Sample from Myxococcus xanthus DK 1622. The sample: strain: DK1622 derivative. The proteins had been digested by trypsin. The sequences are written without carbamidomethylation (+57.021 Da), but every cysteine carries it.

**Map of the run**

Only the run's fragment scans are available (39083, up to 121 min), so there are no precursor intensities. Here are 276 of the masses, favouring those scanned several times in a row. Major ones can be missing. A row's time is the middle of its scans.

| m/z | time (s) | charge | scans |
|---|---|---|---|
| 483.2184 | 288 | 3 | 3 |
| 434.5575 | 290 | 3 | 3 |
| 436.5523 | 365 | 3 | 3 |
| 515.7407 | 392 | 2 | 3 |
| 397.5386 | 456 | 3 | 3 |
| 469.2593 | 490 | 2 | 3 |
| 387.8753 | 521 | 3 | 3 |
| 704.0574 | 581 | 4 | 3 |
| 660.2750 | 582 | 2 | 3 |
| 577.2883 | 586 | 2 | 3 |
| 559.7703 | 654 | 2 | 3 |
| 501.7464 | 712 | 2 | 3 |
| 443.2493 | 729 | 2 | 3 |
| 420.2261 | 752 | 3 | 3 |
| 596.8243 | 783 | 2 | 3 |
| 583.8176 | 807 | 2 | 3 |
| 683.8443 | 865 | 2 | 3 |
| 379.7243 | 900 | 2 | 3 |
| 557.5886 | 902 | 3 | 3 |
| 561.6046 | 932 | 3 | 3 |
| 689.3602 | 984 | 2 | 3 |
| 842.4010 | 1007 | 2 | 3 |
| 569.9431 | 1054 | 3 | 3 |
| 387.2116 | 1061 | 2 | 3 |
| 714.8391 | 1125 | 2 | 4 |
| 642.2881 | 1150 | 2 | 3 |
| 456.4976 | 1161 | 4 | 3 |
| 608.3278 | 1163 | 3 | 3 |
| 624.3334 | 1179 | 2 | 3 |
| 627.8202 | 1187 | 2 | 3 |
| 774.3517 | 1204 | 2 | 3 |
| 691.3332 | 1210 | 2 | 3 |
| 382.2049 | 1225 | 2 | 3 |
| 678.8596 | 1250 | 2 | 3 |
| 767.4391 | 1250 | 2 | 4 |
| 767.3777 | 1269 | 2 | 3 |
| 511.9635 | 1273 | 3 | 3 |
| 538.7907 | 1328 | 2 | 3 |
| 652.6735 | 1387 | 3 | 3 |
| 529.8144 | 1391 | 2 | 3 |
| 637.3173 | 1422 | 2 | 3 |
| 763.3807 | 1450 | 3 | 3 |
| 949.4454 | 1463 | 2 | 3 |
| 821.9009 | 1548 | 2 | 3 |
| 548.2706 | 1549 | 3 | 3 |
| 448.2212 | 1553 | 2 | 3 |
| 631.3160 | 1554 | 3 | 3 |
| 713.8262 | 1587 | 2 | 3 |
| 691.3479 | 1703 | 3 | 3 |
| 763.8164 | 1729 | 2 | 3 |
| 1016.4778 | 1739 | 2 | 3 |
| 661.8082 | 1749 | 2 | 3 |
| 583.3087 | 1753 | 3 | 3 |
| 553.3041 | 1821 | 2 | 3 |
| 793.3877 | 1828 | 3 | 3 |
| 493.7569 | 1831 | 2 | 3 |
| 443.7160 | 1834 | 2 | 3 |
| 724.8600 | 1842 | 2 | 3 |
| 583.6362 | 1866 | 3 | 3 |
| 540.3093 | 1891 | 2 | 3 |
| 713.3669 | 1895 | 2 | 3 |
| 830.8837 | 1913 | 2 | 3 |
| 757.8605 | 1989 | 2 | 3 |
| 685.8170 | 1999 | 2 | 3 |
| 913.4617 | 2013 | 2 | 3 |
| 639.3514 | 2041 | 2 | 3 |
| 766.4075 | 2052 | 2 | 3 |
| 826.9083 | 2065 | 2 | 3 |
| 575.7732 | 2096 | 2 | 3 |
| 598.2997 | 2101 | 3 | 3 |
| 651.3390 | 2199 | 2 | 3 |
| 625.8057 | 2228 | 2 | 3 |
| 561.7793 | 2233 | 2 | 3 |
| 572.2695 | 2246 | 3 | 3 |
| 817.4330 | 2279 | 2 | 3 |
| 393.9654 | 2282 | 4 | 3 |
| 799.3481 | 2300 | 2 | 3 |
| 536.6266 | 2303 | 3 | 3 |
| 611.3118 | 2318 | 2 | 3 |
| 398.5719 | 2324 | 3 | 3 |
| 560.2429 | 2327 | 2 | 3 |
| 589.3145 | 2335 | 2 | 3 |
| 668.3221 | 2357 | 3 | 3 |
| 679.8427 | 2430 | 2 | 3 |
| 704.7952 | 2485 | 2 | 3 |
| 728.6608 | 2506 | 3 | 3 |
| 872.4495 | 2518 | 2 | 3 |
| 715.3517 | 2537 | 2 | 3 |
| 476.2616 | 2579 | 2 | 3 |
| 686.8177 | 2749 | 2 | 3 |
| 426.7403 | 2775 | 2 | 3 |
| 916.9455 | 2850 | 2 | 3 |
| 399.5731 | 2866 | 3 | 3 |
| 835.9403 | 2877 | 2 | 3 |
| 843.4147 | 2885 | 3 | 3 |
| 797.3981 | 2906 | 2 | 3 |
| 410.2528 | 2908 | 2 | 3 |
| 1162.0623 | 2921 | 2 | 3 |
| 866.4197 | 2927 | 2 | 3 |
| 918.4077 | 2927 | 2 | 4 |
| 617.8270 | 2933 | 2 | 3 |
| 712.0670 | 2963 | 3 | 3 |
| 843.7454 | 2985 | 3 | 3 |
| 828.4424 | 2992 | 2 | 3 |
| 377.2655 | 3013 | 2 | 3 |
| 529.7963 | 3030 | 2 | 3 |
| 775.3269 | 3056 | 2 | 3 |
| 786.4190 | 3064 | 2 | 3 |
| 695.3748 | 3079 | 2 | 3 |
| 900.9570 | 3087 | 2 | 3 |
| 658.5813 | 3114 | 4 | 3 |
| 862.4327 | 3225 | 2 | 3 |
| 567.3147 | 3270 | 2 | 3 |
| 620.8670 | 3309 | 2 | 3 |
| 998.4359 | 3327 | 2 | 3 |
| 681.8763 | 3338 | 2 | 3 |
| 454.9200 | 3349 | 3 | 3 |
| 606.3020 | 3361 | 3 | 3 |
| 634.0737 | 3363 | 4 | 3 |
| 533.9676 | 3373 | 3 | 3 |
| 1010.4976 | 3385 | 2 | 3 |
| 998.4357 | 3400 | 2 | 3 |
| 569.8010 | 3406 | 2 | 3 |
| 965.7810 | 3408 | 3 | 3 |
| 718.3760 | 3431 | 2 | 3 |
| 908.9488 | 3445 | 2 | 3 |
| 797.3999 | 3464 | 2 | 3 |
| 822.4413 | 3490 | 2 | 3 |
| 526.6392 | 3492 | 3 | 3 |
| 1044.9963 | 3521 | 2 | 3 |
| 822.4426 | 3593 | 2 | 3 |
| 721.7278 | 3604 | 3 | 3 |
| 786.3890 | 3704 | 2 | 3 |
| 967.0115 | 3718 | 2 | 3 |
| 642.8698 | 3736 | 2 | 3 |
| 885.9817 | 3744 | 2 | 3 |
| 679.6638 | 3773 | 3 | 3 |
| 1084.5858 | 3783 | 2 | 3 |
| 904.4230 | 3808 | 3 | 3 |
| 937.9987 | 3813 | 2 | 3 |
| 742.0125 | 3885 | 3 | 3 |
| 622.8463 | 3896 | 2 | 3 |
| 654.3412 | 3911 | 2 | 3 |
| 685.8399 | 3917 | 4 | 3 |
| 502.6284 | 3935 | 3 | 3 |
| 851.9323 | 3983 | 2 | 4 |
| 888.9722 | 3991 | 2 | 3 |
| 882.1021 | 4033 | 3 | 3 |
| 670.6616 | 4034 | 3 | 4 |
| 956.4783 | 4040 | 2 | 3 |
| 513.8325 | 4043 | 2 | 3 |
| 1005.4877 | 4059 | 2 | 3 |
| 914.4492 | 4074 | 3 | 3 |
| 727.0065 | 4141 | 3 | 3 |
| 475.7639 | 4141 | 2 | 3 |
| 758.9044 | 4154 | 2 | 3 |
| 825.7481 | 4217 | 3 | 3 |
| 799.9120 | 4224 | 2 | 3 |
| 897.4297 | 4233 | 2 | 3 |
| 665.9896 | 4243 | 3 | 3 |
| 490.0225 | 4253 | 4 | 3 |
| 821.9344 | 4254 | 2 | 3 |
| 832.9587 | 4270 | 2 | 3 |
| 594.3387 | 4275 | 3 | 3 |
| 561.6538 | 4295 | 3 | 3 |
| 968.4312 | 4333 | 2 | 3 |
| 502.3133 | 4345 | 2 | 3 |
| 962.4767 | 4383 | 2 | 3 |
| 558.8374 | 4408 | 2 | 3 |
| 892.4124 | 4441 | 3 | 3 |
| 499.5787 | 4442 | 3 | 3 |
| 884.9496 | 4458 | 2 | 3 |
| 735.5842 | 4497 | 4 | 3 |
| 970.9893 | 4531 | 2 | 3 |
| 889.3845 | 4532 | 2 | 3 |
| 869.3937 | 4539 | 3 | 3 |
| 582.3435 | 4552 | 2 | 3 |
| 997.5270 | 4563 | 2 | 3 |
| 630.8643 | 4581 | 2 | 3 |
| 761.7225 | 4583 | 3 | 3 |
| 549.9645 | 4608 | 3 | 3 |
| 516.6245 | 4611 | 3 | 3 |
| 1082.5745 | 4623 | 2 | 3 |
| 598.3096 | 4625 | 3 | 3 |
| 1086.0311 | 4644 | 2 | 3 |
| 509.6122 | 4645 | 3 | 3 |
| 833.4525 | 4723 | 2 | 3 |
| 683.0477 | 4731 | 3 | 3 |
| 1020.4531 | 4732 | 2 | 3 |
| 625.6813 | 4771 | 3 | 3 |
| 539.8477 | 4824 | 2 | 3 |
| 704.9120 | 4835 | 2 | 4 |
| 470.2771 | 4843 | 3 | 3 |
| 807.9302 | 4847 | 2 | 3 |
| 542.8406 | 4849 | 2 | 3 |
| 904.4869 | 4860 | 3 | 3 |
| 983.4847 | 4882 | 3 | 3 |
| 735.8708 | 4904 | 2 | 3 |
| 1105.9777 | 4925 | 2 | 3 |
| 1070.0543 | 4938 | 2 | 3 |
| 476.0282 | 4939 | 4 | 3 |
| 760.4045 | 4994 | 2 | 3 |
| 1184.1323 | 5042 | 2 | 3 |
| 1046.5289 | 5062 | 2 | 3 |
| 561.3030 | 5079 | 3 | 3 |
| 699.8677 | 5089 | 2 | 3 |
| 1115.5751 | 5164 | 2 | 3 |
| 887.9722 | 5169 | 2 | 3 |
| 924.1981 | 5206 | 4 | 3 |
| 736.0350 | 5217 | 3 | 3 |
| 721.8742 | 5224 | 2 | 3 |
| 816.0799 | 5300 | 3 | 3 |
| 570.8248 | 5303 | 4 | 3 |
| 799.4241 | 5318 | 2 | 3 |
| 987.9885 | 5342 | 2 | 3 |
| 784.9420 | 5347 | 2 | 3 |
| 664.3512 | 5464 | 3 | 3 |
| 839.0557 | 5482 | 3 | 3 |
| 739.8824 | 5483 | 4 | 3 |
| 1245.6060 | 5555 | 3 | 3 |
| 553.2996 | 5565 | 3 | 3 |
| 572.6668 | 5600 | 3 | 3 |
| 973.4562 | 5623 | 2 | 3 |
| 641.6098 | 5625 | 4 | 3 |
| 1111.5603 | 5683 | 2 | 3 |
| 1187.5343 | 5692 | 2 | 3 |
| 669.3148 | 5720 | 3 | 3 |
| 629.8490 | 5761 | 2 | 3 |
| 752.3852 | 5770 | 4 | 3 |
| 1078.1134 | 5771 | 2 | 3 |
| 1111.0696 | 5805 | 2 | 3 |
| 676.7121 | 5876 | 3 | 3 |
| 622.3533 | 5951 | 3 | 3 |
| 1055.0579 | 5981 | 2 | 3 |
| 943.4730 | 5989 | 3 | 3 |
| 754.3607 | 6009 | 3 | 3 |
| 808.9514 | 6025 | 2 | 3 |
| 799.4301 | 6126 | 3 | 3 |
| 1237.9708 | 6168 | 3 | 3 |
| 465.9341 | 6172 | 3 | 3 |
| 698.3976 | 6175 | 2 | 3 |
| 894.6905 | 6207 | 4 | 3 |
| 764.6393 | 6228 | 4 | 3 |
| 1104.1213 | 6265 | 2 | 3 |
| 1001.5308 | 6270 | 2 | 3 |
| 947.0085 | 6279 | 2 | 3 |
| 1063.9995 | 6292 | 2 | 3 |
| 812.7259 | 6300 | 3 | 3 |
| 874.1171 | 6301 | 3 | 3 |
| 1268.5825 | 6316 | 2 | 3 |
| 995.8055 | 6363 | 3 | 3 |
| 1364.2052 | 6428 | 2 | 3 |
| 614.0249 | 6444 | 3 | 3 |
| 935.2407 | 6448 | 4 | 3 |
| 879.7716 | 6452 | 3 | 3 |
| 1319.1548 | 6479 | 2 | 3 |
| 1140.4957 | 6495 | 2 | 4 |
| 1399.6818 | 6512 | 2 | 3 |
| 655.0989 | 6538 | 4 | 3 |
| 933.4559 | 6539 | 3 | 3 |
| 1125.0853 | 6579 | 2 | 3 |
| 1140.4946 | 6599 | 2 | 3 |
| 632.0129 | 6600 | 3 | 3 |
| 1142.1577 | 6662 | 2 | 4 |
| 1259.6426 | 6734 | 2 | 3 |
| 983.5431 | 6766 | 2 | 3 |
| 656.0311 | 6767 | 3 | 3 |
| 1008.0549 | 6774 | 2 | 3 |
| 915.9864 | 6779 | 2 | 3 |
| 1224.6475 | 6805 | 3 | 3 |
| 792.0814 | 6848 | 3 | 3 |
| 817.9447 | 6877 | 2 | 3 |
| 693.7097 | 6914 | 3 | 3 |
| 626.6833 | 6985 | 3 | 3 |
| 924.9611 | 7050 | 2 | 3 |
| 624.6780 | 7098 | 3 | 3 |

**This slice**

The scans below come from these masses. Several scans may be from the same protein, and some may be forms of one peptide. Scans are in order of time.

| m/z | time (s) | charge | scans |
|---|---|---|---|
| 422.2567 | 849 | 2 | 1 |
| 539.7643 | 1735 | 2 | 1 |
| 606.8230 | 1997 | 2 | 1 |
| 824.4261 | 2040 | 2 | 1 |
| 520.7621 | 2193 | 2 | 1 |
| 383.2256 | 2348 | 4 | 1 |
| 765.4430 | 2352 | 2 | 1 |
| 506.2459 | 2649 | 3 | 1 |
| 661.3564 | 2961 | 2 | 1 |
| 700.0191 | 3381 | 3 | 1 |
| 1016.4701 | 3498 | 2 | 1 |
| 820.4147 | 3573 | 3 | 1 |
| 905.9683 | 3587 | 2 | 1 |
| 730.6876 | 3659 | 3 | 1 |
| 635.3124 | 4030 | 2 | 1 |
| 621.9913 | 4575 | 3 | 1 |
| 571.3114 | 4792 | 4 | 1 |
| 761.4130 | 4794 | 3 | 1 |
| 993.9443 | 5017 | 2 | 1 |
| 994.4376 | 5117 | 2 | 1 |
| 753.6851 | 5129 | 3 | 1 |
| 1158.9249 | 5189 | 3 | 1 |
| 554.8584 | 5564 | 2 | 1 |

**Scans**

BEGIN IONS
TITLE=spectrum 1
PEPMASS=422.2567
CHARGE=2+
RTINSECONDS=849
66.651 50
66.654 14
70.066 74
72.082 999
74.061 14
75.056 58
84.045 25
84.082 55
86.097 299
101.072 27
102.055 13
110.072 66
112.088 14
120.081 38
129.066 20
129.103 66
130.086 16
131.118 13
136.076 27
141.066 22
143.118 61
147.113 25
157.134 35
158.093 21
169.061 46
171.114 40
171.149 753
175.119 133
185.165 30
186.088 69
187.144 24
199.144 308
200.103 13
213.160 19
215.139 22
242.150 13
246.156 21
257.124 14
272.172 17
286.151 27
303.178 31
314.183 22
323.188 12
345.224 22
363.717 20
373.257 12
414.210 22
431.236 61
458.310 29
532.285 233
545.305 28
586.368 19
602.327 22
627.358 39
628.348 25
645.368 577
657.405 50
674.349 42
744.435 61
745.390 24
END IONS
Candidate peptides:
1) VVLTQQR | 99%
Protein: Aminopeptidase (MXAN_7158, Q1CWF2)
Assignments:
72.08	imm. V
74.06	imm. T
84.05	imm. Q-NH3
86.10	imm. L/I
101.07	imm. Q
112.09	imm. R-NH3
158.09	y1-NH3
171.15	a2
175.12	y1
185.17	internal-VL-CO
187.14	internal-LT-CO
199.14	b2
213.16	internal-VL
215.14	internal-LT
257.12	internal-QQ
286.15	y2-NH3
303.18	y2
314.18	y5-H2O^2
323.19	y5^2
363.72	y6-H2O^2
414.21	y3-NH3
431.24	y3
532.29	y4
627.36	y5-H2O
628.35	y5-NH3
645.37	y5
744.44	y6
Apparently also in the isolation window: VAEGDVVR/2 at m/z 422.73, with b2 171.11, y3 373.26, y5 545.31, y6 674.35, y7 745.39

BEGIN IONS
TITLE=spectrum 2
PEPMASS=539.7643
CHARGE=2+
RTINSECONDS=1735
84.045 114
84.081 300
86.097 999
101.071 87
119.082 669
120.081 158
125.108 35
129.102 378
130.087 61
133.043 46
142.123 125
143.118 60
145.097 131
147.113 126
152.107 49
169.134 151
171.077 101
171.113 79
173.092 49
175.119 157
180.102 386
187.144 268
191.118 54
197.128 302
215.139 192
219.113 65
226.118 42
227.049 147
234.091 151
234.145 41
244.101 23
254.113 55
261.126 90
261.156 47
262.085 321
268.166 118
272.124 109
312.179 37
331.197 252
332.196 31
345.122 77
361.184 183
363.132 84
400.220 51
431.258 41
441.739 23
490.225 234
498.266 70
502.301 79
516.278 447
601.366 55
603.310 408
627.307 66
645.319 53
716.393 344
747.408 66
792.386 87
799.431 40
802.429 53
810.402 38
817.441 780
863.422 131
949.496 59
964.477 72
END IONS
Candidate peptides:
1) TCTLLEGER | 99%
Protein: Aminopeptidase (MXAN_7158, Q1CWF2)
Assignments:
84.05	imm. E-H2O
86.10	imm. L/I
133.04	imm. C(cam)
175.12	y1
234.09	a2
262.09	b2
345.12	b3-H2O
361.18	y3
363.13	b3
400.22	y7-H2O^2
490.23	y4
603.31	y5
716.39	y6
799.43	y7-H2O
817.44	y7
Apparently also in the isolation window: IM[Oxidation]TDVAGNIK/2 at m/z 539.28, with y1 147.11, b2 261.13, y4 431.26, y5 502.30, y6 601.37, y9 964.48

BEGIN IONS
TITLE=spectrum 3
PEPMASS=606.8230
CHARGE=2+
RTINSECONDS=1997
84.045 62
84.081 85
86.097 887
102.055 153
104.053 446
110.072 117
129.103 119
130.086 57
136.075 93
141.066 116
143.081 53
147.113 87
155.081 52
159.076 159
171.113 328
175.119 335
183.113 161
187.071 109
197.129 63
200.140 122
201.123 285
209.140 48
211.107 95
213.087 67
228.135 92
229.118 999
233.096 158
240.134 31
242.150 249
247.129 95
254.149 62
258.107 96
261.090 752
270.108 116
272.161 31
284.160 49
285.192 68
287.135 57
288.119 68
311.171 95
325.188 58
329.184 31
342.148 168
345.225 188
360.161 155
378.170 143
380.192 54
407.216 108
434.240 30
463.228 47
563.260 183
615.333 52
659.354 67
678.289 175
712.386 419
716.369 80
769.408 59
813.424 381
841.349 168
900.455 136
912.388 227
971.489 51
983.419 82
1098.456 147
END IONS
Candidate peptides:
1) LGAASPGPQTWK | 99%
Protein: Aminopeptidase (MXAN_7158, Q1CWF2)
Assignments:
84.05	imm. Q-NH3
84.08	imm. K-NH3
86.10	imm. L/I
129.10	y1-H2O
130.09	y1-NH3
147.11	y1
171.11	b2
242.15	b3
287.14	internal-GAAS
380.19	internal-PGPQ
407.22	y7^2
434.24	y3
659.35	y5
716.37	y6
813.42	y7
900.46	y8
971.49	y9

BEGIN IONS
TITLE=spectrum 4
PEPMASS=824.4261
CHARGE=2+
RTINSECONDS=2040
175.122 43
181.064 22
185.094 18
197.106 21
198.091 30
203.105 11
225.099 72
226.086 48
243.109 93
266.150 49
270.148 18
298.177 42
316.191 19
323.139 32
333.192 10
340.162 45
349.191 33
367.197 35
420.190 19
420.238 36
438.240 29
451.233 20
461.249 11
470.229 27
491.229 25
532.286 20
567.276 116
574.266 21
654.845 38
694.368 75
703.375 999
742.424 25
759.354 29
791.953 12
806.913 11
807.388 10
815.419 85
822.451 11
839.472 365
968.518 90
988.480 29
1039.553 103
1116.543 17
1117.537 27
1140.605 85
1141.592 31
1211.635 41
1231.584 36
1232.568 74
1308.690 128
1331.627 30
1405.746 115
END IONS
Candidate peptides:
1) QNPPATAEPPLAQASR | 99%
Protein: Aminopeptidase (MXAN_7158, Q1CWF2)
Assignments:
175.12	y1
225.10	b2-H2O
226.09	b2-NH3
243.11	b2
266.15	internal-PPA
323.14	b3-NH3
333.19	y3
340.16	b3
367.20	internal-PPAT
420.19	b4-NH3
420.24	y8^2
461.25	y4
470.23	internal-PATAE
491.23	b5-NH3
532.29	y5
567.28	internal-PPATAE
654.85	y13^2
694.37	y14-H2O^2
703.38	y14^2
742.42	y7
815.42	p-H2O^2
822.45	y8-NH3
839.47	y8
968.52	y9
1039.55	y10
1140.61	y11
1211.64	y12
1308.69	y13
1405.75	y14

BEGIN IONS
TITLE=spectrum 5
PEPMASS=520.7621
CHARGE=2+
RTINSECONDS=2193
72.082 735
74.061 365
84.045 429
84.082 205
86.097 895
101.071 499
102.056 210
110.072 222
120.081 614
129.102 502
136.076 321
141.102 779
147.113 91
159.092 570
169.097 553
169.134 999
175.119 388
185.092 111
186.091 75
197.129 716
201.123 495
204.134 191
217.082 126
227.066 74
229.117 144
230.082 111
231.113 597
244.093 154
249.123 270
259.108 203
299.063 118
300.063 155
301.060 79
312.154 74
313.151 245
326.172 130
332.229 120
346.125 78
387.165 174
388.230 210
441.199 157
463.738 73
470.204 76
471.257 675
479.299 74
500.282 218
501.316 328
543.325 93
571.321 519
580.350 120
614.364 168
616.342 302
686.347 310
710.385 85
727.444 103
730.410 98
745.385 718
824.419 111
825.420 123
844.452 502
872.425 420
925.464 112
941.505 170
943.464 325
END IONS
Candidate peptides:
1) PAWDAPVER | 99%
Protein: Aminopeptidase (MXAN_7158, Q1CWF2)
Assignments:
72.08	imm. V
84.05	imm. E-H2O
102.06	imm. E
141.10	a2
159.09	imm. W
169.10	b2
175.12	y1
326.17	internal-PVE
470.20	b4
500.28	y4
571.32	y5
686.35	y6
872.43	y7
943.46	y8

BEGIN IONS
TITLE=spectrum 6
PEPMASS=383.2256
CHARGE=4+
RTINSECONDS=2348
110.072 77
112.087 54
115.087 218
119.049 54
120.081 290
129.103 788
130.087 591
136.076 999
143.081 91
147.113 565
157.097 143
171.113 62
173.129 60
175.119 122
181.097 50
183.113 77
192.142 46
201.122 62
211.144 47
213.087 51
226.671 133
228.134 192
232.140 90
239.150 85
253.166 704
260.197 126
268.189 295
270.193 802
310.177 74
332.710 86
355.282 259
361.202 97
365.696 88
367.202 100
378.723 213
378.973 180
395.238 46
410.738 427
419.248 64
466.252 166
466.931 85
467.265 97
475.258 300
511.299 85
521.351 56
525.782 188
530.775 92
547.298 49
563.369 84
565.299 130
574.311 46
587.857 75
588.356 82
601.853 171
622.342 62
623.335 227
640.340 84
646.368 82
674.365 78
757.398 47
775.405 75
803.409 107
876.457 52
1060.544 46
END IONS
Candidate peptides:
1) LRLPTEVRPTGYK | 99%
Protein: Aminopeptidase (MXAN_7158, Q1CWF2)
Assignments:
112.09	imm. R-NH3
129.10	y1-H2O
130.09	y1-NH3
136.08	imm. Y
147.11	y1
192.14	b3^2
211.14	internal-LP
253.17	b2-NH3
270.19	b2
310.18	y2
355.28	a3
361.20	y6^2
367.20	y3
378.72	p-H2O^4
378.97	p-NH3^4
410.74	y7^2
466.25	y8-H2O^2
475.26	y8^2
525.78	y9^2
563.37	b5-H2O
565.30	y5
574.31	y10^2
601.85	b11-H2O^2
622.34	y11-NH3^2

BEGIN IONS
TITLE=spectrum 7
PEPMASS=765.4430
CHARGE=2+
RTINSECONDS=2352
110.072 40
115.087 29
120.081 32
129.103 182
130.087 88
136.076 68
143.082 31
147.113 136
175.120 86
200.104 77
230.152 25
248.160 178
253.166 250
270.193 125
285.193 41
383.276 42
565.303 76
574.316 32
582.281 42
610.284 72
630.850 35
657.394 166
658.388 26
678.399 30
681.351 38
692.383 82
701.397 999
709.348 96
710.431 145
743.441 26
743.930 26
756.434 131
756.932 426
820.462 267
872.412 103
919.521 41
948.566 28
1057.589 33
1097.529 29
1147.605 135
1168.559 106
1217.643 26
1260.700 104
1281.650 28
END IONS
The same neutral mass as scan 6, at another charge and at about the same time. Shared peaks include that scan's b2, y1, y5 and y10^2.
Candidate peptides:
1) LRLPTEVRPTGYK | 90%
Protein: Aminopeptidase (MXAN_7158, Q1CWF2)
Assignments:
129.10	y1-H2O
130.09	y1-NH3
136.08	imm. Y
147.11	y1
253.17	b2-NH3
270.19	b2
383.28	b3
565.30	y5
574.32	y10^2
630.85	y11^2
692.38	b12^2
710.43	b6
756.43	p-H2O^2
756.93	p-NH3^2
820.46	y7
948.57	b8-NH3
1147.61	y10
1260.70	y11
Apparently also in the isolation window: AAGLCHVYPAGAITK/2 at m/z 764.90, with b2 143.08, b3 200.10, y2 248.16, y7 657.39, b7 709.35, b8 872.41, y9 919.52, b12 1168.56, b13 1281.65

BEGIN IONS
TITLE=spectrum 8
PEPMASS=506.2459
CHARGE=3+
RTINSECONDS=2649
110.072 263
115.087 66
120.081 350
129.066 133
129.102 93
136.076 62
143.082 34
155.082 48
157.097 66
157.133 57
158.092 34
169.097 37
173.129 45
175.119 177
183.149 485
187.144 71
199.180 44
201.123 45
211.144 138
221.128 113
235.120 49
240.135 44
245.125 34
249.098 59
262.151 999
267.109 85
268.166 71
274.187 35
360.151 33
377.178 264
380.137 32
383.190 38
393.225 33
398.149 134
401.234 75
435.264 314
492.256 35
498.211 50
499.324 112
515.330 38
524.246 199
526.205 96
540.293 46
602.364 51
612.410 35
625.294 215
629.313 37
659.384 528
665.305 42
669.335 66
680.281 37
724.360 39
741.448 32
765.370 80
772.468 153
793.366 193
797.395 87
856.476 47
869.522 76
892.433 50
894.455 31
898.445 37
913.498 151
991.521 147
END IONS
Candidate peptides:
1) GAMEHPGLVTFN[Deamidated]SR | 99%
Protein: Aminopeptidase (MXAN_7158, Q1CWF2)
Assignments:
110.07	imm. H
120.08	imm. F
129.07	b2
155.08	internal-PG
158.09	y1-NH3
173.13	internal-VT-CO
175.12	y1
201.12	internal-VT
235.12	internal-HP
245.13	y2-NH3
249.10	internal-EH-H2O
262.15	y2
267.11	internal-EH
268.17	internal-PGL
360.15	y3-NH3
377.18	y3
380.14	internal-MEH-H2O
398.15	internal-MEH
498.21	a5
524.25	y4
526.21	b5
625.29	y5
629.31	y11^2
680.28	b7
724.36	y6
765.37	a8
793.37	b8
892.43	b9
991.52	y9

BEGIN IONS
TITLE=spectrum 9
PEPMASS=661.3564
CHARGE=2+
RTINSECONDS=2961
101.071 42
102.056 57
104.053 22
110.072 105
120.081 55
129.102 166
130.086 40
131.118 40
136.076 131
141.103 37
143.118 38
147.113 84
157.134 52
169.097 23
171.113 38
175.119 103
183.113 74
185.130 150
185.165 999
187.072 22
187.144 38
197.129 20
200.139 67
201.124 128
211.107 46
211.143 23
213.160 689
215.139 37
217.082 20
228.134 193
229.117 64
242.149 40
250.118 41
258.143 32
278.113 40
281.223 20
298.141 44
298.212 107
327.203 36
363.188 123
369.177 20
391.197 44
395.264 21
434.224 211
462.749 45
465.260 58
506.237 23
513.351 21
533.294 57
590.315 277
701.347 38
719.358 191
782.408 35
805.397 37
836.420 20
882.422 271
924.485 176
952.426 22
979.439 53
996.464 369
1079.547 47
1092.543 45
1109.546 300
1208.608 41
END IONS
Candidate peptides:
1) LVINYEGVASEK | 99%
Protein: Aminopeptidase (MXAN_7158, Q1CWF2)
Assignments:
102.06	imm. E
129.10	y1-H2O
130.09	y1-NH3
136.08	imm. Y
143.12	internal-VA-CO
147.11	y1
171.11	internal-VA
185.17	a2
187.07	internal-EG
200.14	internal-IN-CO
213.16	b2
217.08	internal-SE
228.13	internal-IN
250.12	internal-NY-CO
258.14	y2-H2O
278.11	internal-NY
327.20	internal-VIN
363.19	y3
391.20	internal-INY
434.22	y4
533.29	y5
590.32	y6
701.35	y7-H2O
719.36	y7
882.42	y8
979.44	y9-NH3
996.46	y9
1109.55	y10
1208.61	y11

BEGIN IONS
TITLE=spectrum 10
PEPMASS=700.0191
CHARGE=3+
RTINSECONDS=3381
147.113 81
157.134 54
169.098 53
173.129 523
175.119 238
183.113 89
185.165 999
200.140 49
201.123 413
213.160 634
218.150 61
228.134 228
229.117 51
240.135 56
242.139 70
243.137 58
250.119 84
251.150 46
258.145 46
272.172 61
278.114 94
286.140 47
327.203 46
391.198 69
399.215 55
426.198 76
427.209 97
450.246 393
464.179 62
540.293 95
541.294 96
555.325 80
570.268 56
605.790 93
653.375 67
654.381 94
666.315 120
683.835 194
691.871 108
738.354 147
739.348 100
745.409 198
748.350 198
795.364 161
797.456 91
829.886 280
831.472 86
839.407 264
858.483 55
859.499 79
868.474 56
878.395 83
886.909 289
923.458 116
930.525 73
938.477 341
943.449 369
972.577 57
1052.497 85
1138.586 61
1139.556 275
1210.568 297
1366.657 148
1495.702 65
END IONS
Compared with scan 9, the neutral mass is about 776.34 Da heavier. The peaks in common include that scan's b2. Moved by the same mass: scan 9's y1 to 923.46 (y8 here), y4 to 1210.57 (y11 here), y6 to 1366.66 (y13 here), y7 to 1495.70 (y14 here).
Candidate peptides:
1) LVINYEGVASEKETDGAFR | 99%
Protein: Aminopeptidase (MXAN_7158, Q1CWF2)
Assignments:
175.12	y1
185.17	a2
200.14	internal-IN-CO
213.16	b2
228.13	internal-IN
240.14	internal-EK-H2O
250.12	internal-NY-CO
258.15	internal-EK
278.11	internal-NY
286.14	internal-EGV
327.20	internal-VIN
391.20	internal-INY
450.25	y4
464.18	internal-NYEG
570.27	y10^2
605.79	y11^2
666.32	y6
683.84	y13^2
739.35	y14-H2O^2
748.35	y14^2
795.36	y7
829.89	y15^2
878.40	y16-NH3^2
886.91	y16^2
923.46	y8
943.45	y17^2
1052.50	y9
1210.57	y11
1366.66	y13
1495.70	y14
Apparently also in the isolation window: AAFHLIPSTEIAK/2 at m/z 699.39, with y1 147.11, y2 218.15, b4 427.21, b5 540.29, b6 653.38, y7 745.41

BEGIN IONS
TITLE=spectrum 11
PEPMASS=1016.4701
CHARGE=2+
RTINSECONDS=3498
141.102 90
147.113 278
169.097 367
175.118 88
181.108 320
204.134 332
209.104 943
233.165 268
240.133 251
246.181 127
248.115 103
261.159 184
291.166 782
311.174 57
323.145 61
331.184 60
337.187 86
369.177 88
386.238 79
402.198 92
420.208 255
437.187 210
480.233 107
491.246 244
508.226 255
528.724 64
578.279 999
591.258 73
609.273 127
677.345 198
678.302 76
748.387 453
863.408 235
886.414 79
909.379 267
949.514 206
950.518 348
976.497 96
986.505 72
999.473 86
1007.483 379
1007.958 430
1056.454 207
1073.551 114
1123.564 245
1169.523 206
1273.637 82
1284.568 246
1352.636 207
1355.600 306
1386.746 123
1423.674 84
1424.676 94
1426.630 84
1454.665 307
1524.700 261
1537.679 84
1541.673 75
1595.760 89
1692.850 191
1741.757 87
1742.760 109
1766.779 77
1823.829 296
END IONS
Candidate peptides:
1) HAGGNATANDFLDAVSAESGK | 99%
Protein: Aminopeptidase (MXAN_7158, Q1CWF2)
Assignments:
147.11	y1
181.11	a2
204.13	y2
209.10	b2
233.17	internal-FL-CO
248.12	b3-H2O
261.16	internal-FL
291.17	y3
323.15	b4
402.20	y4-H2O
420.21	y4
437.19	b5
480.23	y10-NH3^2
491.25	y5
508.23	b6
528.72	b11^2
578.28	y6
591.26	b7-H2O
609.27	b7
677.35	y7
678.30	b14^2
748.39	y8
863.41	y9
909.38	b10
976.50	y10
1007.48	p-H2O^2
1007.96	p-NH3^2
1056.45	b11
1123.56	y11
1169.52	b12
1284.57	b13
1352.64	y13
1355.60	b14
1423.67	y14
1424.68	y14 13C
1454.67	b15
1524.70	y15
1541.67	b16
1595.76	y16
1741.76	b18
1742.76	b18 13C
1823.83	y19

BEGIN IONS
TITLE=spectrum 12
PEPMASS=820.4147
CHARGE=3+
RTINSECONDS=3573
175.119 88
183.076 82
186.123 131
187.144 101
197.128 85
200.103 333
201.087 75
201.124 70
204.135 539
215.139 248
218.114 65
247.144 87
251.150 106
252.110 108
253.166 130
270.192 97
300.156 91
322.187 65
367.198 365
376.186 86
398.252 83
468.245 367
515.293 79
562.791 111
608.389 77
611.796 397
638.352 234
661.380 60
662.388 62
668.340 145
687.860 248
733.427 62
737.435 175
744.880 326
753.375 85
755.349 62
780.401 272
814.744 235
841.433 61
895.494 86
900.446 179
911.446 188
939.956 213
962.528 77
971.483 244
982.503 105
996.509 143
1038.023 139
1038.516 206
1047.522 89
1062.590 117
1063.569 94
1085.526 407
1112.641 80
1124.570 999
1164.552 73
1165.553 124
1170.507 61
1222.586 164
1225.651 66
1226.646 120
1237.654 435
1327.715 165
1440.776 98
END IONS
Candidate peptides:
1) IRQPIESANDIHNAFDGITYGK | 99%
Protein: Aminopeptidase (MXAN_7158, Q1CWF2)
Assignments:
186.12	y2-H2O
187.14	internal-IT-CO
197.13	internal-IT-H2O
204.14	y2
215.14	internal-IT
251.15	internal-IH
252.11	internal-HN
253.17	b2-NH3
270.19	b2
367.20	y3
398.25	b3
468.25	y4
562.79	b10^2
608.39	b5
611.80	y11^2
638.35	y6
668.34	y12^2
687.86	b12^2
737.44	b6
744.88	b13^2
753.38	y7
780.40	b14^2
814.74	p-NH3^3
895.49	b8
900.45	y8
911.45	b16^2
939.96	b17^2
971.48	y9
996.51	b18^2
1038.02	b19-H2O^2
1038.52	b19-NH3^2
1085.53	y10
1124.57	b10
1222.59	y11
1237.65	b11

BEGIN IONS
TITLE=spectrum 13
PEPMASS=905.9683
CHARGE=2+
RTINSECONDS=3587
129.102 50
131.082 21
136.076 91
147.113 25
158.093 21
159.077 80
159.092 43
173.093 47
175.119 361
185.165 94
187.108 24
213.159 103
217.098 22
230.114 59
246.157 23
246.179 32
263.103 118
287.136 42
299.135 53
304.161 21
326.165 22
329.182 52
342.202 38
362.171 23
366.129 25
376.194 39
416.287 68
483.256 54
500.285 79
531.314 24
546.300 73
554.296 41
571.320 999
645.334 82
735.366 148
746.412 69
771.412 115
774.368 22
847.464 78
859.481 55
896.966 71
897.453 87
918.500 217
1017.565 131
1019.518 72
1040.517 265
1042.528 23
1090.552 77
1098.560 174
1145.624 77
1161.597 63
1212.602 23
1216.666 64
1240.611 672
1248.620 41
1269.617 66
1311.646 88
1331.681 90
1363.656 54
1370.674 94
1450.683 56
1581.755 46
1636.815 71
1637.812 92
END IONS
Against scan 5, the neutral mass is about 770.41 Da heavier. The peaks in common include scan 5's y1, y4 and y5. Moved by the same mass: that scan's b4 to 1240.61 (b10 here).
Candidate peptides:
1) IVESWRPAWDAPVER | 99%
Protein: Aminopeptidase (MXAN_7158, Q1CWF2)
Assignments:
158.09	y1-NH3
159.09	imm. W
175.12	y1
185.17	a2
213.16	b2
287.14	y2-NH3
304.16	y2
342.20	b3
483.26	y4-NH3
500.29	y4
554.30	y5-NH3
571.32	y5
735.37	y12^2
771.41	b6
896.97	p-H2O^2
897.45	p-NH3^2
1040.52	y9
1240.61	b10
1311.65	b11
1581.76	y13-NH3
1636.82	b14
Apparently also in the isolation window: TAVGITGNPGAVEPEPFR/2 at m/z 906.47, with b2 173.09, b4 329.18, y5 645.33, y10 1098.56, y11 1212.60, y12 1269.62, y13 1370.67, b17 1637.81

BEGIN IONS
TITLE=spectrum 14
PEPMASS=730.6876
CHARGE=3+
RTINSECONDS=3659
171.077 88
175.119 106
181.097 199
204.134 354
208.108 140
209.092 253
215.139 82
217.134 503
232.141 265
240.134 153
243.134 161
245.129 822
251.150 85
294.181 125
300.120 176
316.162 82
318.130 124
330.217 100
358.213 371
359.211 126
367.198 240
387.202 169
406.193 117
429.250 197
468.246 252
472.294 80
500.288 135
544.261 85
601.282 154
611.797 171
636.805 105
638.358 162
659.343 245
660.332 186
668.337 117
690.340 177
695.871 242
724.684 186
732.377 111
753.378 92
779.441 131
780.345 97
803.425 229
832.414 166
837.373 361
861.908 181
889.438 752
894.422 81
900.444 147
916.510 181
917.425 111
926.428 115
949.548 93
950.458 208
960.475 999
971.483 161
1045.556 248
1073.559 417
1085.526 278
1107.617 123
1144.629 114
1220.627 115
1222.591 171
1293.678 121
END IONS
Relative to scan 12, the neutral mass is about 269.18 Da lighter. Recurring here: scan 12's y6, y7, y8, y9, y10, y11, y11^2 and y12^2. Shifted by that mass, divided by the ion's charge: scan 12's b6 to 468.25 (b4 here), b18^2 to 861.91 (b16^2 here).
Candidate peptides:
1) QPIESANDIHNAFDGITYGK | 99%
Protein: Aminopeptidase (MXAN_7158, Q1CWF2)
Assignments:
204.13	y2
208.11	b2-H2O
209.09	b2-NH3
367.20	y3
468.25	b4
544.26	b10-H2O^2
601.28	b11-H2O^2
611.80	y11^2
636.81	b12-H2O^2
638.36	y6
668.34	y12^2
724.68	p-H2O^3
753.38	y7
837.37	b8-H2O
861.91	b16^2
900.44	y8
917.43	y17-H2O^2
926.43	y17^2
950.46	b9-H2O
971.48	y9
1085.53	y10
1222.59	y11
Apparently also in the isolation window: AAPFIAGTAALEDGR/2 at m/z 730.38, with y1 175.12, y2 232.14, b3 240.13, b4 387.20, b5 500.29, y6 660.33, y8 832.41, y9 889.44, y10 960.48, y11 1073.56, y12 1220.63

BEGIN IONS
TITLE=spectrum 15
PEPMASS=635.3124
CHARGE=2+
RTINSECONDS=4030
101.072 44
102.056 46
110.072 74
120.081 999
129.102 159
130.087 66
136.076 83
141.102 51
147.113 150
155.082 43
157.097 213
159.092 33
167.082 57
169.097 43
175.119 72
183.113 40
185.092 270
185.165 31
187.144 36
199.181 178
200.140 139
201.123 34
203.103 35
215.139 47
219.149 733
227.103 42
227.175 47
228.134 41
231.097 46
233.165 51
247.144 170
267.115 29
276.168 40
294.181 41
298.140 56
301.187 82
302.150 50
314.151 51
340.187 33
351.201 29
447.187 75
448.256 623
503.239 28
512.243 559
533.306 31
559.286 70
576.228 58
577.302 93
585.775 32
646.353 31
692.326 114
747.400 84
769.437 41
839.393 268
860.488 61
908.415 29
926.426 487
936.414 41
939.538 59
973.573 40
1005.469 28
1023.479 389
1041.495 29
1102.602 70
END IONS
Candidate peptides:
1) VFPSFDEPGFK | 99%
Protein: Aminopeptidase (MXAN_7158, Q1CWF2)
Assignments:
102.06	imm. E
120.08	imm. F
129.10	y1-H2O
130.09	y1-NH3
147.11	y1
155.08	internal-PG
157.10	internal-PS-CO
167.08	internal-PS-H2O
185.09	internal-PS
219.15	a2
227.10	internal-EP
247.14	b2
276.17	y2-H2O
294.18	y2
302.15	internal-PGF
351.20	y3
447.19	internal-PSFD
448.26	y4
503.24	y9-H2O^2
512.24	y9^2
559.29	y5-H2O
576.23	internal-PSFDE
577.30	y5
585.78	y10^2
692.33	y6
839.39	y7
908.42	y8-H2O
926.43	y8
1005.47	y9-H2O
1023.48	y9

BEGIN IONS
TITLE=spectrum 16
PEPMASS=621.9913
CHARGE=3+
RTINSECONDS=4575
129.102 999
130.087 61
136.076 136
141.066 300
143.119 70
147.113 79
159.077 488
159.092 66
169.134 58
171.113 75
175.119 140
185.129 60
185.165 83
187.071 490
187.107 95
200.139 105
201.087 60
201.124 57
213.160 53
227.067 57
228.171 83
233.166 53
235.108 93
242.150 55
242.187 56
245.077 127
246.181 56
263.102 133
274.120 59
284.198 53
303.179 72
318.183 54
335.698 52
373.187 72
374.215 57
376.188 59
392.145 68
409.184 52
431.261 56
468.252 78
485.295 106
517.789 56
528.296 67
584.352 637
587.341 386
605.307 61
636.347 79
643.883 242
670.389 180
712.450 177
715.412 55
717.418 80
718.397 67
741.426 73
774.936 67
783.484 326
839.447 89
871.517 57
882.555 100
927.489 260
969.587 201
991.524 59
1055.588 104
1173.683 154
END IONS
Candidate peptides:
1) GEEDFLGFSVAKPLAAGR | 99%
Protein: Aminopeptidase (MXAN_7158, Q1CWF2)
Assignments:
143.12	internal-LG-CO
159.08	a2
171.11	internal-LG
175.12	y1
185.13	internal-LA
187.07	b2
187.11	internal-SV
200.14	internal-AK
227.07	internal-ED-H2O
235.11	internal-FS
245.08	internal-ED
263.10	internal-DF
303.18	y3
318.18	internal-FLG
374.22	y4
376.19	internal-DFL
392.15	internal-EDF
485.30	y10^2
584.35	y6
587.34	y12^2
643.88	y13^2
712.45	y7
717.42	y14^2
774.94	y15^2
783.48	y8
839.45	y16^2
882.56	y9
969.59	y10
1173.68	y12

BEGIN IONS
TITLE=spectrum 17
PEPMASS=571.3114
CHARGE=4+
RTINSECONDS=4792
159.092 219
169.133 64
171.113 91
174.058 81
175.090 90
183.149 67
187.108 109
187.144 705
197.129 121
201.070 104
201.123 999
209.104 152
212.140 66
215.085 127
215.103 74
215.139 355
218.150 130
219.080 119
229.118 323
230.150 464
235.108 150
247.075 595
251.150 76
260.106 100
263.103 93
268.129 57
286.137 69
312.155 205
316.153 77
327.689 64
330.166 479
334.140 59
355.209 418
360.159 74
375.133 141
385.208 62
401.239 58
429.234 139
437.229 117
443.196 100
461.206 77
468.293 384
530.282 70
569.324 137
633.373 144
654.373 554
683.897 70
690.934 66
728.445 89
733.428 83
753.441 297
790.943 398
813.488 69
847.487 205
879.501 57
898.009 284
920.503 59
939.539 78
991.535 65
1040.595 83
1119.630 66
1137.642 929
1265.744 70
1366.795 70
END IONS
Candidate peptides:
1) GAMDITLDVTKPTSVVWLHAK | 99%
Protein: Aminopeptidase (MXAN_7158, Q1CWF2)
Assignments:
159.09	imm. W
187.11	internal-SV
187.14	internal-IT-CO
197.13	internal-IT-H2O
201.12	y2-NH3
209.10	internal-HA
212.14	internal-TK-H2O
215.10	internal-DV
215.14	internal-IT
218.15	y2
219.08	internal-MD-CO
229.12	internal-DI
230.15	internal-TK
247.08	internal-MD
251.15	internal-LH
260.11	b3
312.16	internal-DIT-H2O
316.15	internal-DVT
327.69	y5^2
330.17	internal-DIT
355.21	y3
360.16	internal-MDI
375.13	b4
385.21	internal-PTSV
429.23	internal-TLDV
437.23	internal-WLH
461.21	internal-MDIT
468.29	y4
569.32	y10^2
633.37	y11^2
654.37	y5
683.90	y12^2
733.43	y13^2
753.44	y6
790.94	y14^2
847.49	y15^2
898.01	y16^2
939.54	y8
1040.60	y9
1119.63	y10-H2O
1137.64	y10
1265.74	y11
1366.80	y12

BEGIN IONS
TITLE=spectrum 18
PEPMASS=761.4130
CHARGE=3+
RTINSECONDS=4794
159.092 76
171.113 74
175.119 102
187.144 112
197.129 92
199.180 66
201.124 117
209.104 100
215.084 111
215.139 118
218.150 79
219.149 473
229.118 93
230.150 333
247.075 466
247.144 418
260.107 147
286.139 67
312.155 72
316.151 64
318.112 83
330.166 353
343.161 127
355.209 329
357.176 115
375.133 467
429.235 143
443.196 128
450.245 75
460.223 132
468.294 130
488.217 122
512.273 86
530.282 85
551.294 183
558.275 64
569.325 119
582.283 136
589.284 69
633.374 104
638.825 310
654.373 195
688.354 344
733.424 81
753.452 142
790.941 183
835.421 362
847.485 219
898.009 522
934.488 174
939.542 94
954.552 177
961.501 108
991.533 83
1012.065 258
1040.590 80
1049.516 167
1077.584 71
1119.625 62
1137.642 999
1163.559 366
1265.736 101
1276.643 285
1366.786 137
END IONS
The same neutral mass as scan 17, at another charge and at about the same time. Shared peaks include scan 17's y10^2, y11, y11^2, y12, y13^2, y14^2, y15^2 and y16^2.
Candidate peptides:
1) GAMDITLDVTKPTSVVWLHAK | 99%
Protein: Aminopeptidase (MXAN_7158, Q1CWF2)
Assignments:
159.09	imm. W
187.14	internal-IT-CO
197.13	internal-IT-H2O
201.12	y2-NH3
209.10	internal-HA
215.14	internal-IT
218.15	y2
229.12	internal-DI
230.15	internal-TK
247.08	internal-MD
260.11	b3
286.14	internal-PTS
312.16	internal-DIT-H2O
316.15	internal-DVT
318.11	internal-AMD
330.17	internal-DIT
355.21	y3
375.13	b4
429.24	internal-TLDV
460.22	a5
468.29	y4
488.22	b5
569.33	y10^2
633.37	y11^2
654.37	y5
733.42	y13^2
790.94	y14^2
847.49	y15^2
898.01	y16^2
939.54	y8
954.55	y17^2
1012.07	y18^2
1040.59	y9
1077.58	y19^2
1119.63	y10-H2O
1137.64	y10
1265.74	y11
1366.79	y12

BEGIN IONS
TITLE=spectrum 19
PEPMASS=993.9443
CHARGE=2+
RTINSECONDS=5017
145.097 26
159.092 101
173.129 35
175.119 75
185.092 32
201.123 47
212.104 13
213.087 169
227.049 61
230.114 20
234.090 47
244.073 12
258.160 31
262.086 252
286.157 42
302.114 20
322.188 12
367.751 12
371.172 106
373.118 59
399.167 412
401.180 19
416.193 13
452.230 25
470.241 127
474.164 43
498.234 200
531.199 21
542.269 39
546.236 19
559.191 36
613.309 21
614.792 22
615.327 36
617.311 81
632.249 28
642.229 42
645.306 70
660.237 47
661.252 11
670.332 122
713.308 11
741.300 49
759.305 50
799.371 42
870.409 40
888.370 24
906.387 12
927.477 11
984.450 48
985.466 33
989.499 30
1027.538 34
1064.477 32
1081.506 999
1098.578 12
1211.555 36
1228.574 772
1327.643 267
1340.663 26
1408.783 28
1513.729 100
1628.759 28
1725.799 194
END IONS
Candidate peptides:
1) TCPDWVFPNAEGAGYFR | 99%
Protein: Aminopeptidase (MXAN_7158, Q1CWF2)
Assignments:
159.09	imm. W
175.12	y1
185.09	internal-PD-CO
212.10	internal-PN
213.09	internal-PD
234.09	a2
244.07	b2-H2O
258.16	internal-WV-CO
262.09	b2
286.16	internal-WV
302.11	internal-DW
322.19	y2
373.12	internal-CPD
399.17	internal-PDW
401.18	internal-DWV
474.16	b4
498.23	internal-PDWV
542.27	y4
613.31	y5
614.79	y11^2
632.25	a5
642.23	b5-H2O
645.31	internal-PDWVF
660.24	b5
670.33	y6
741.30	b6-H2O
759.31	b6
799.37	y7
870.41	y8
888.37	b7-H2O
906.39	b7
984.45	y9
1064.48	y10-NH3
1081.51	y10
1211.56	y11-NH3
1228.57	y11
1327.64	y12
1513.73	y13
1628.76	y14
1725.80	y15

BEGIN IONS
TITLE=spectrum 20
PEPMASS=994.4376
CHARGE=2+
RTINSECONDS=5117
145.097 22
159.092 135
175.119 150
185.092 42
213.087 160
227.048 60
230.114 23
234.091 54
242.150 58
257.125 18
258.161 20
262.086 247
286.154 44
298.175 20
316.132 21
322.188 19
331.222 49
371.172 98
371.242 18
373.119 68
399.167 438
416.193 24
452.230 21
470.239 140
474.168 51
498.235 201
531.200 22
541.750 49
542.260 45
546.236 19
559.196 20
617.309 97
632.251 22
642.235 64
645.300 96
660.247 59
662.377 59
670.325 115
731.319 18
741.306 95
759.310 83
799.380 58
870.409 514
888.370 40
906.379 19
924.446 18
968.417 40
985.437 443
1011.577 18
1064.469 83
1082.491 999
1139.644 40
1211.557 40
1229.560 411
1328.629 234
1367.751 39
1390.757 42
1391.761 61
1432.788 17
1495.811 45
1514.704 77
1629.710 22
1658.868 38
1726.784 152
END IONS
Relative to scan 19, this peptide measures about 0.99 Da heavier. Shared peaks include that scan's b5, b6, b7, y1, y2, y6, y7 and y8. Moved by the same mass: that scan's y9 to 985.44, y10 to 1082.49, y11 to 1229.56, y12 to 1328.63, y13 to 1514.70.
Candidate peptides:
1) TCPDWVFPN[Deamidated]AEGAGYFR | 99%
Protein: Aminopeptidase (MXAN_7158, Q1CWF2)
Assignments:
159.09	imm. W
175.12	y1
185.09	internal-PD-CO
213.09	internal-PD
234.09	a2
258.16	internal-WV-CO
262.09	b2
286.15	internal-WV
322.19	y2
373.12	internal-CPD
399.17	internal-PDW
474.17	b4
498.24	internal-PDWV
541.75	y10^2
559.20	internal-CPDW
632.25	a5
642.24	b5-H2O
645.30	internal-PDWVF
660.25	b5
670.33	y6
731.32	a6
741.31	b6-H2O
759.31	b6
799.38	y7
870.41	y8
888.37	b7-H2O
906.38	b7
968.42	y9-NH3
985.44	y9
1064.47	y10-H2O
1082.49	y10
1211.56	y11-H2O
1229.56	y11
1328.63	y12
1514.70	y13
1726.78	y15

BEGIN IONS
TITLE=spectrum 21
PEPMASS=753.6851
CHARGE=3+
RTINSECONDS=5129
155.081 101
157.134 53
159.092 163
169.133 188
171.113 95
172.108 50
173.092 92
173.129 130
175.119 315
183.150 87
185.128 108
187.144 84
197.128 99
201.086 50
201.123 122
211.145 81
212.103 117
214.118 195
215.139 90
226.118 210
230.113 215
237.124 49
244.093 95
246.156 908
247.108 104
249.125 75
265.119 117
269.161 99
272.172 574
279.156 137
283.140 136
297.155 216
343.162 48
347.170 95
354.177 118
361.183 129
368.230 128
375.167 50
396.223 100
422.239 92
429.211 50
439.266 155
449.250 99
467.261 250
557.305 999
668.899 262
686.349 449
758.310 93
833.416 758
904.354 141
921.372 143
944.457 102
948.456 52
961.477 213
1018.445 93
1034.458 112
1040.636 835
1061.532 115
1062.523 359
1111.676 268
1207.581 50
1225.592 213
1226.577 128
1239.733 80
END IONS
Candidate peptides:
1) VNEGGDWYIYTQFEPVDAR | 99%
Protein: Aminopeptidase (MXAN_7158, Q1CWF2)
Assignments:
159.09	imm. W
169.13	internal-PV-CO
175.12	y1
197.13	internal-PV
212.10	internal-TQ-H2O
214.12	b2
230.11	internal-TQ
237.12	internal-YT-CO
244.09	internal-NE
246.16	y2
247.11	internal-YT-H2O
265.12	internal-YT
279.16	y5^2
343.16	b3
361.18	y3
557.31	y5
686.35	y6
758.31	b7
833.42	y7
904.35	b8-NH3
921.37	b8
944.46	y8-NH3
961.48	y8
1034.46	b9
1062.52	y9
1207.58	y10-H2O
1225.59	y10

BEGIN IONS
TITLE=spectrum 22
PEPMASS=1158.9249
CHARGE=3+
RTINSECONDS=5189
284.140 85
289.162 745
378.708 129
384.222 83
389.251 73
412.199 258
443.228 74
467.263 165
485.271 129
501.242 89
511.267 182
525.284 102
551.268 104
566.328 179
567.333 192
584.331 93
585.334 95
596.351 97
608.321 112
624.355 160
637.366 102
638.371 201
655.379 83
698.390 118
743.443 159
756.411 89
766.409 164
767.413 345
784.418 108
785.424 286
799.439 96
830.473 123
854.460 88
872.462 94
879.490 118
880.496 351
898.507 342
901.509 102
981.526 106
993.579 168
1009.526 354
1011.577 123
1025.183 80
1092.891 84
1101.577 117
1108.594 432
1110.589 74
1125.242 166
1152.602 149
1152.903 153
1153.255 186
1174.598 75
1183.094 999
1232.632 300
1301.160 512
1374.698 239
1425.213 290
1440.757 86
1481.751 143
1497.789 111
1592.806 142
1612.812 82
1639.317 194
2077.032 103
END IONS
Candidate peptides:
1) VPWQLTFHVPAGVVAVTNTPQESEEVRPDGGR at M+2 | 90%
Protein: Aminopeptidase (MXAN_7158, Q1CWF2)
Assignments:
284.14	internal-PW
289.16	y3
378.71	y7^2
412.20	internal-PWQ
443.23	y8^2
501.24	y5
511.27	b4
525.28	internal-PWQL
551.27	y10^2
624.36	b5
756.41	y7
854.46	b7-H2O
872.46	b7
981.53	a8
1009.53	b8
1092.89	y30^3
1108.59	b9
1125.24	y31^3
1183.09	y23^2
1232.63	y24^2
1301.16	y25^2
1374.70	y26^2
1425.21	y27^2
1481.75	y28^2
1592.81	b29^2
1612.81	b30-NH3^2

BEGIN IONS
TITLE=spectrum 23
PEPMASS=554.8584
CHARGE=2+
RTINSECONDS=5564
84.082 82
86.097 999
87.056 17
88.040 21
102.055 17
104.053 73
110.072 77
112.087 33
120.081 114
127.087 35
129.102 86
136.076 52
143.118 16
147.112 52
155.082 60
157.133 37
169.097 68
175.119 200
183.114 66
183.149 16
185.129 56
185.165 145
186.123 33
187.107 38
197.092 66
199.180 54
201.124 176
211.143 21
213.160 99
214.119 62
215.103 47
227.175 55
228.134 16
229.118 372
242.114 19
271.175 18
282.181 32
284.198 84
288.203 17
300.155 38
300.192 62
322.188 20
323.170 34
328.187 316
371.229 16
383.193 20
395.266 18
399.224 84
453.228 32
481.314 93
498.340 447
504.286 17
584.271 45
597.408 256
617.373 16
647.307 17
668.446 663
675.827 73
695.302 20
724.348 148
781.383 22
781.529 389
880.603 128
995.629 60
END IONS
Candidate peptides:
1) LDVLAVPLLR | 99%
Protein: Aminopeptidase (MXAN_7158, Q1CWF2)
Assignments:
86.10	imm. L/I
88.04	imm. D
112.09	imm. R-NH3
157.13	internal-LA-CO
175.12	y1
183.15	internal-PL-CO
185.13	internal-LA
185.17	internal-VL-CO
187.11	internal-DV-CO
199.18	internal-LL-CO
201.12	a2
211.14	internal-PL
213.16	internal-VL
215.10	internal-DV
227.18	internal-LL
229.12	b2
271.18	y2-NH3
284.20	internal-VLA
288.20	y2
300.19	a3
328.19	b3
399.22	internal-DVLA
481.31	y4-NH3
498.34	y4
597.41	y5
668.45	y6
781.53	y7
880.60	y8
995.63	y9

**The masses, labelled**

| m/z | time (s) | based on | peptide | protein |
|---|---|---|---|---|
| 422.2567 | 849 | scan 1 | VVLTQQR | Aminopeptidase (Q1CWF2) |
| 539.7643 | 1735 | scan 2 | TCTLLEGER | Aminopeptidase (Q1CWF2) |
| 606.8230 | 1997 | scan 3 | LGAASPGPQTWK | Aminopeptidase (Q1CWF2) |
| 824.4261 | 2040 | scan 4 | QNPPATAEPPLAQASR | Aminopeptidase (Q1CWF2) |
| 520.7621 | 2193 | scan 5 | PAWDAPVER | Aminopeptidase (Q1CWF2) |
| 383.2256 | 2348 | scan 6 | LRLPTEVRPTGYK | Aminopeptidase (Q1CWF2) |
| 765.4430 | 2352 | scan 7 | LRLPTEVRPTGYK | Aminopeptidase (Q1CWF2) |
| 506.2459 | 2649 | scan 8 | GAMEHPGLVTFN[Deamidated]SR | Aminopeptidase (Q1CWF2) |
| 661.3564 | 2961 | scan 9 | LVINYEGVASEK | Aminopeptidase (Q1CWF2) |
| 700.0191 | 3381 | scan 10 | LVINYEGVASEKETDGAFR | Aminopeptidase (Q1CWF2) |
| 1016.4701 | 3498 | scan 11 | HAGGNATANDFLDAVSAESGK | Aminopeptidase (Q1CWF2) |
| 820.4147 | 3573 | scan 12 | IRQPIESANDIHNAFDGITYGK | Aminopeptidase (Q1CWF2) |
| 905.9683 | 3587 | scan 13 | IVESWRPAWDAPVER | Aminopeptidase (Q1CWF2) |
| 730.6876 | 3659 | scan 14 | QPIESANDIHNAFDGITYGK | Aminopeptidase (Q1CWF2) |
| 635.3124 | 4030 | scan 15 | VFPSFDEPGFK | Aminopeptidase (Q1CWF2) |
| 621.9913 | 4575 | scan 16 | GEEDFLGFSVAKPLAAGR | Aminopeptidase (Q1CWF2) |
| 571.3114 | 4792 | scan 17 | GAMDITLDVTKPTSVVWLHAK | Aminopeptidase (Q1CWF2) |
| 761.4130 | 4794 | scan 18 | GAMDITLDVTKPTSVVWLHAK | Aminopeptidase (Q1CWF2) |
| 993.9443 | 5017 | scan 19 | TCPDWVFPNAEGAGYFR | Aminopeptidase (Q1CWF2) |
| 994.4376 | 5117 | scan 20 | TCPDWVFPN[Deamidated]AEGAGYFR | Aminopeptidase (Q1CWF2) |
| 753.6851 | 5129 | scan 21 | VNEGGDWYIYTQFEPVDAR | Aminopeptidase (Q1CWF2) |
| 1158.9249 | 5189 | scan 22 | VPWQLTFHVPAGVVAVTNTPQESEEVRPDGGR at M+2 | Aminopeptidase (Q1CWF2) |
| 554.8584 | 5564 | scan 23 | LDVLAVPLLR | Aminopeptidase (Q1CWF2) |

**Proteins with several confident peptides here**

- Scans 1, 2, 3, 4, 5, 6, 7, 8, 9, 10, 11, 12, 13, 14, 15, 16, 17, 18, 19, 20, 21, 22 and 23: 20 peptides of Aminopeptidase (MXAN_7158, Q1CWF2). These scans cover residues 23-38, 50-62, 76-96, 119-136, 139-176, 178-220, 296-319, 375-389, 408-429, 457-477, 508-514, 518-529, 545-553 and 563-579 of its 917 residues.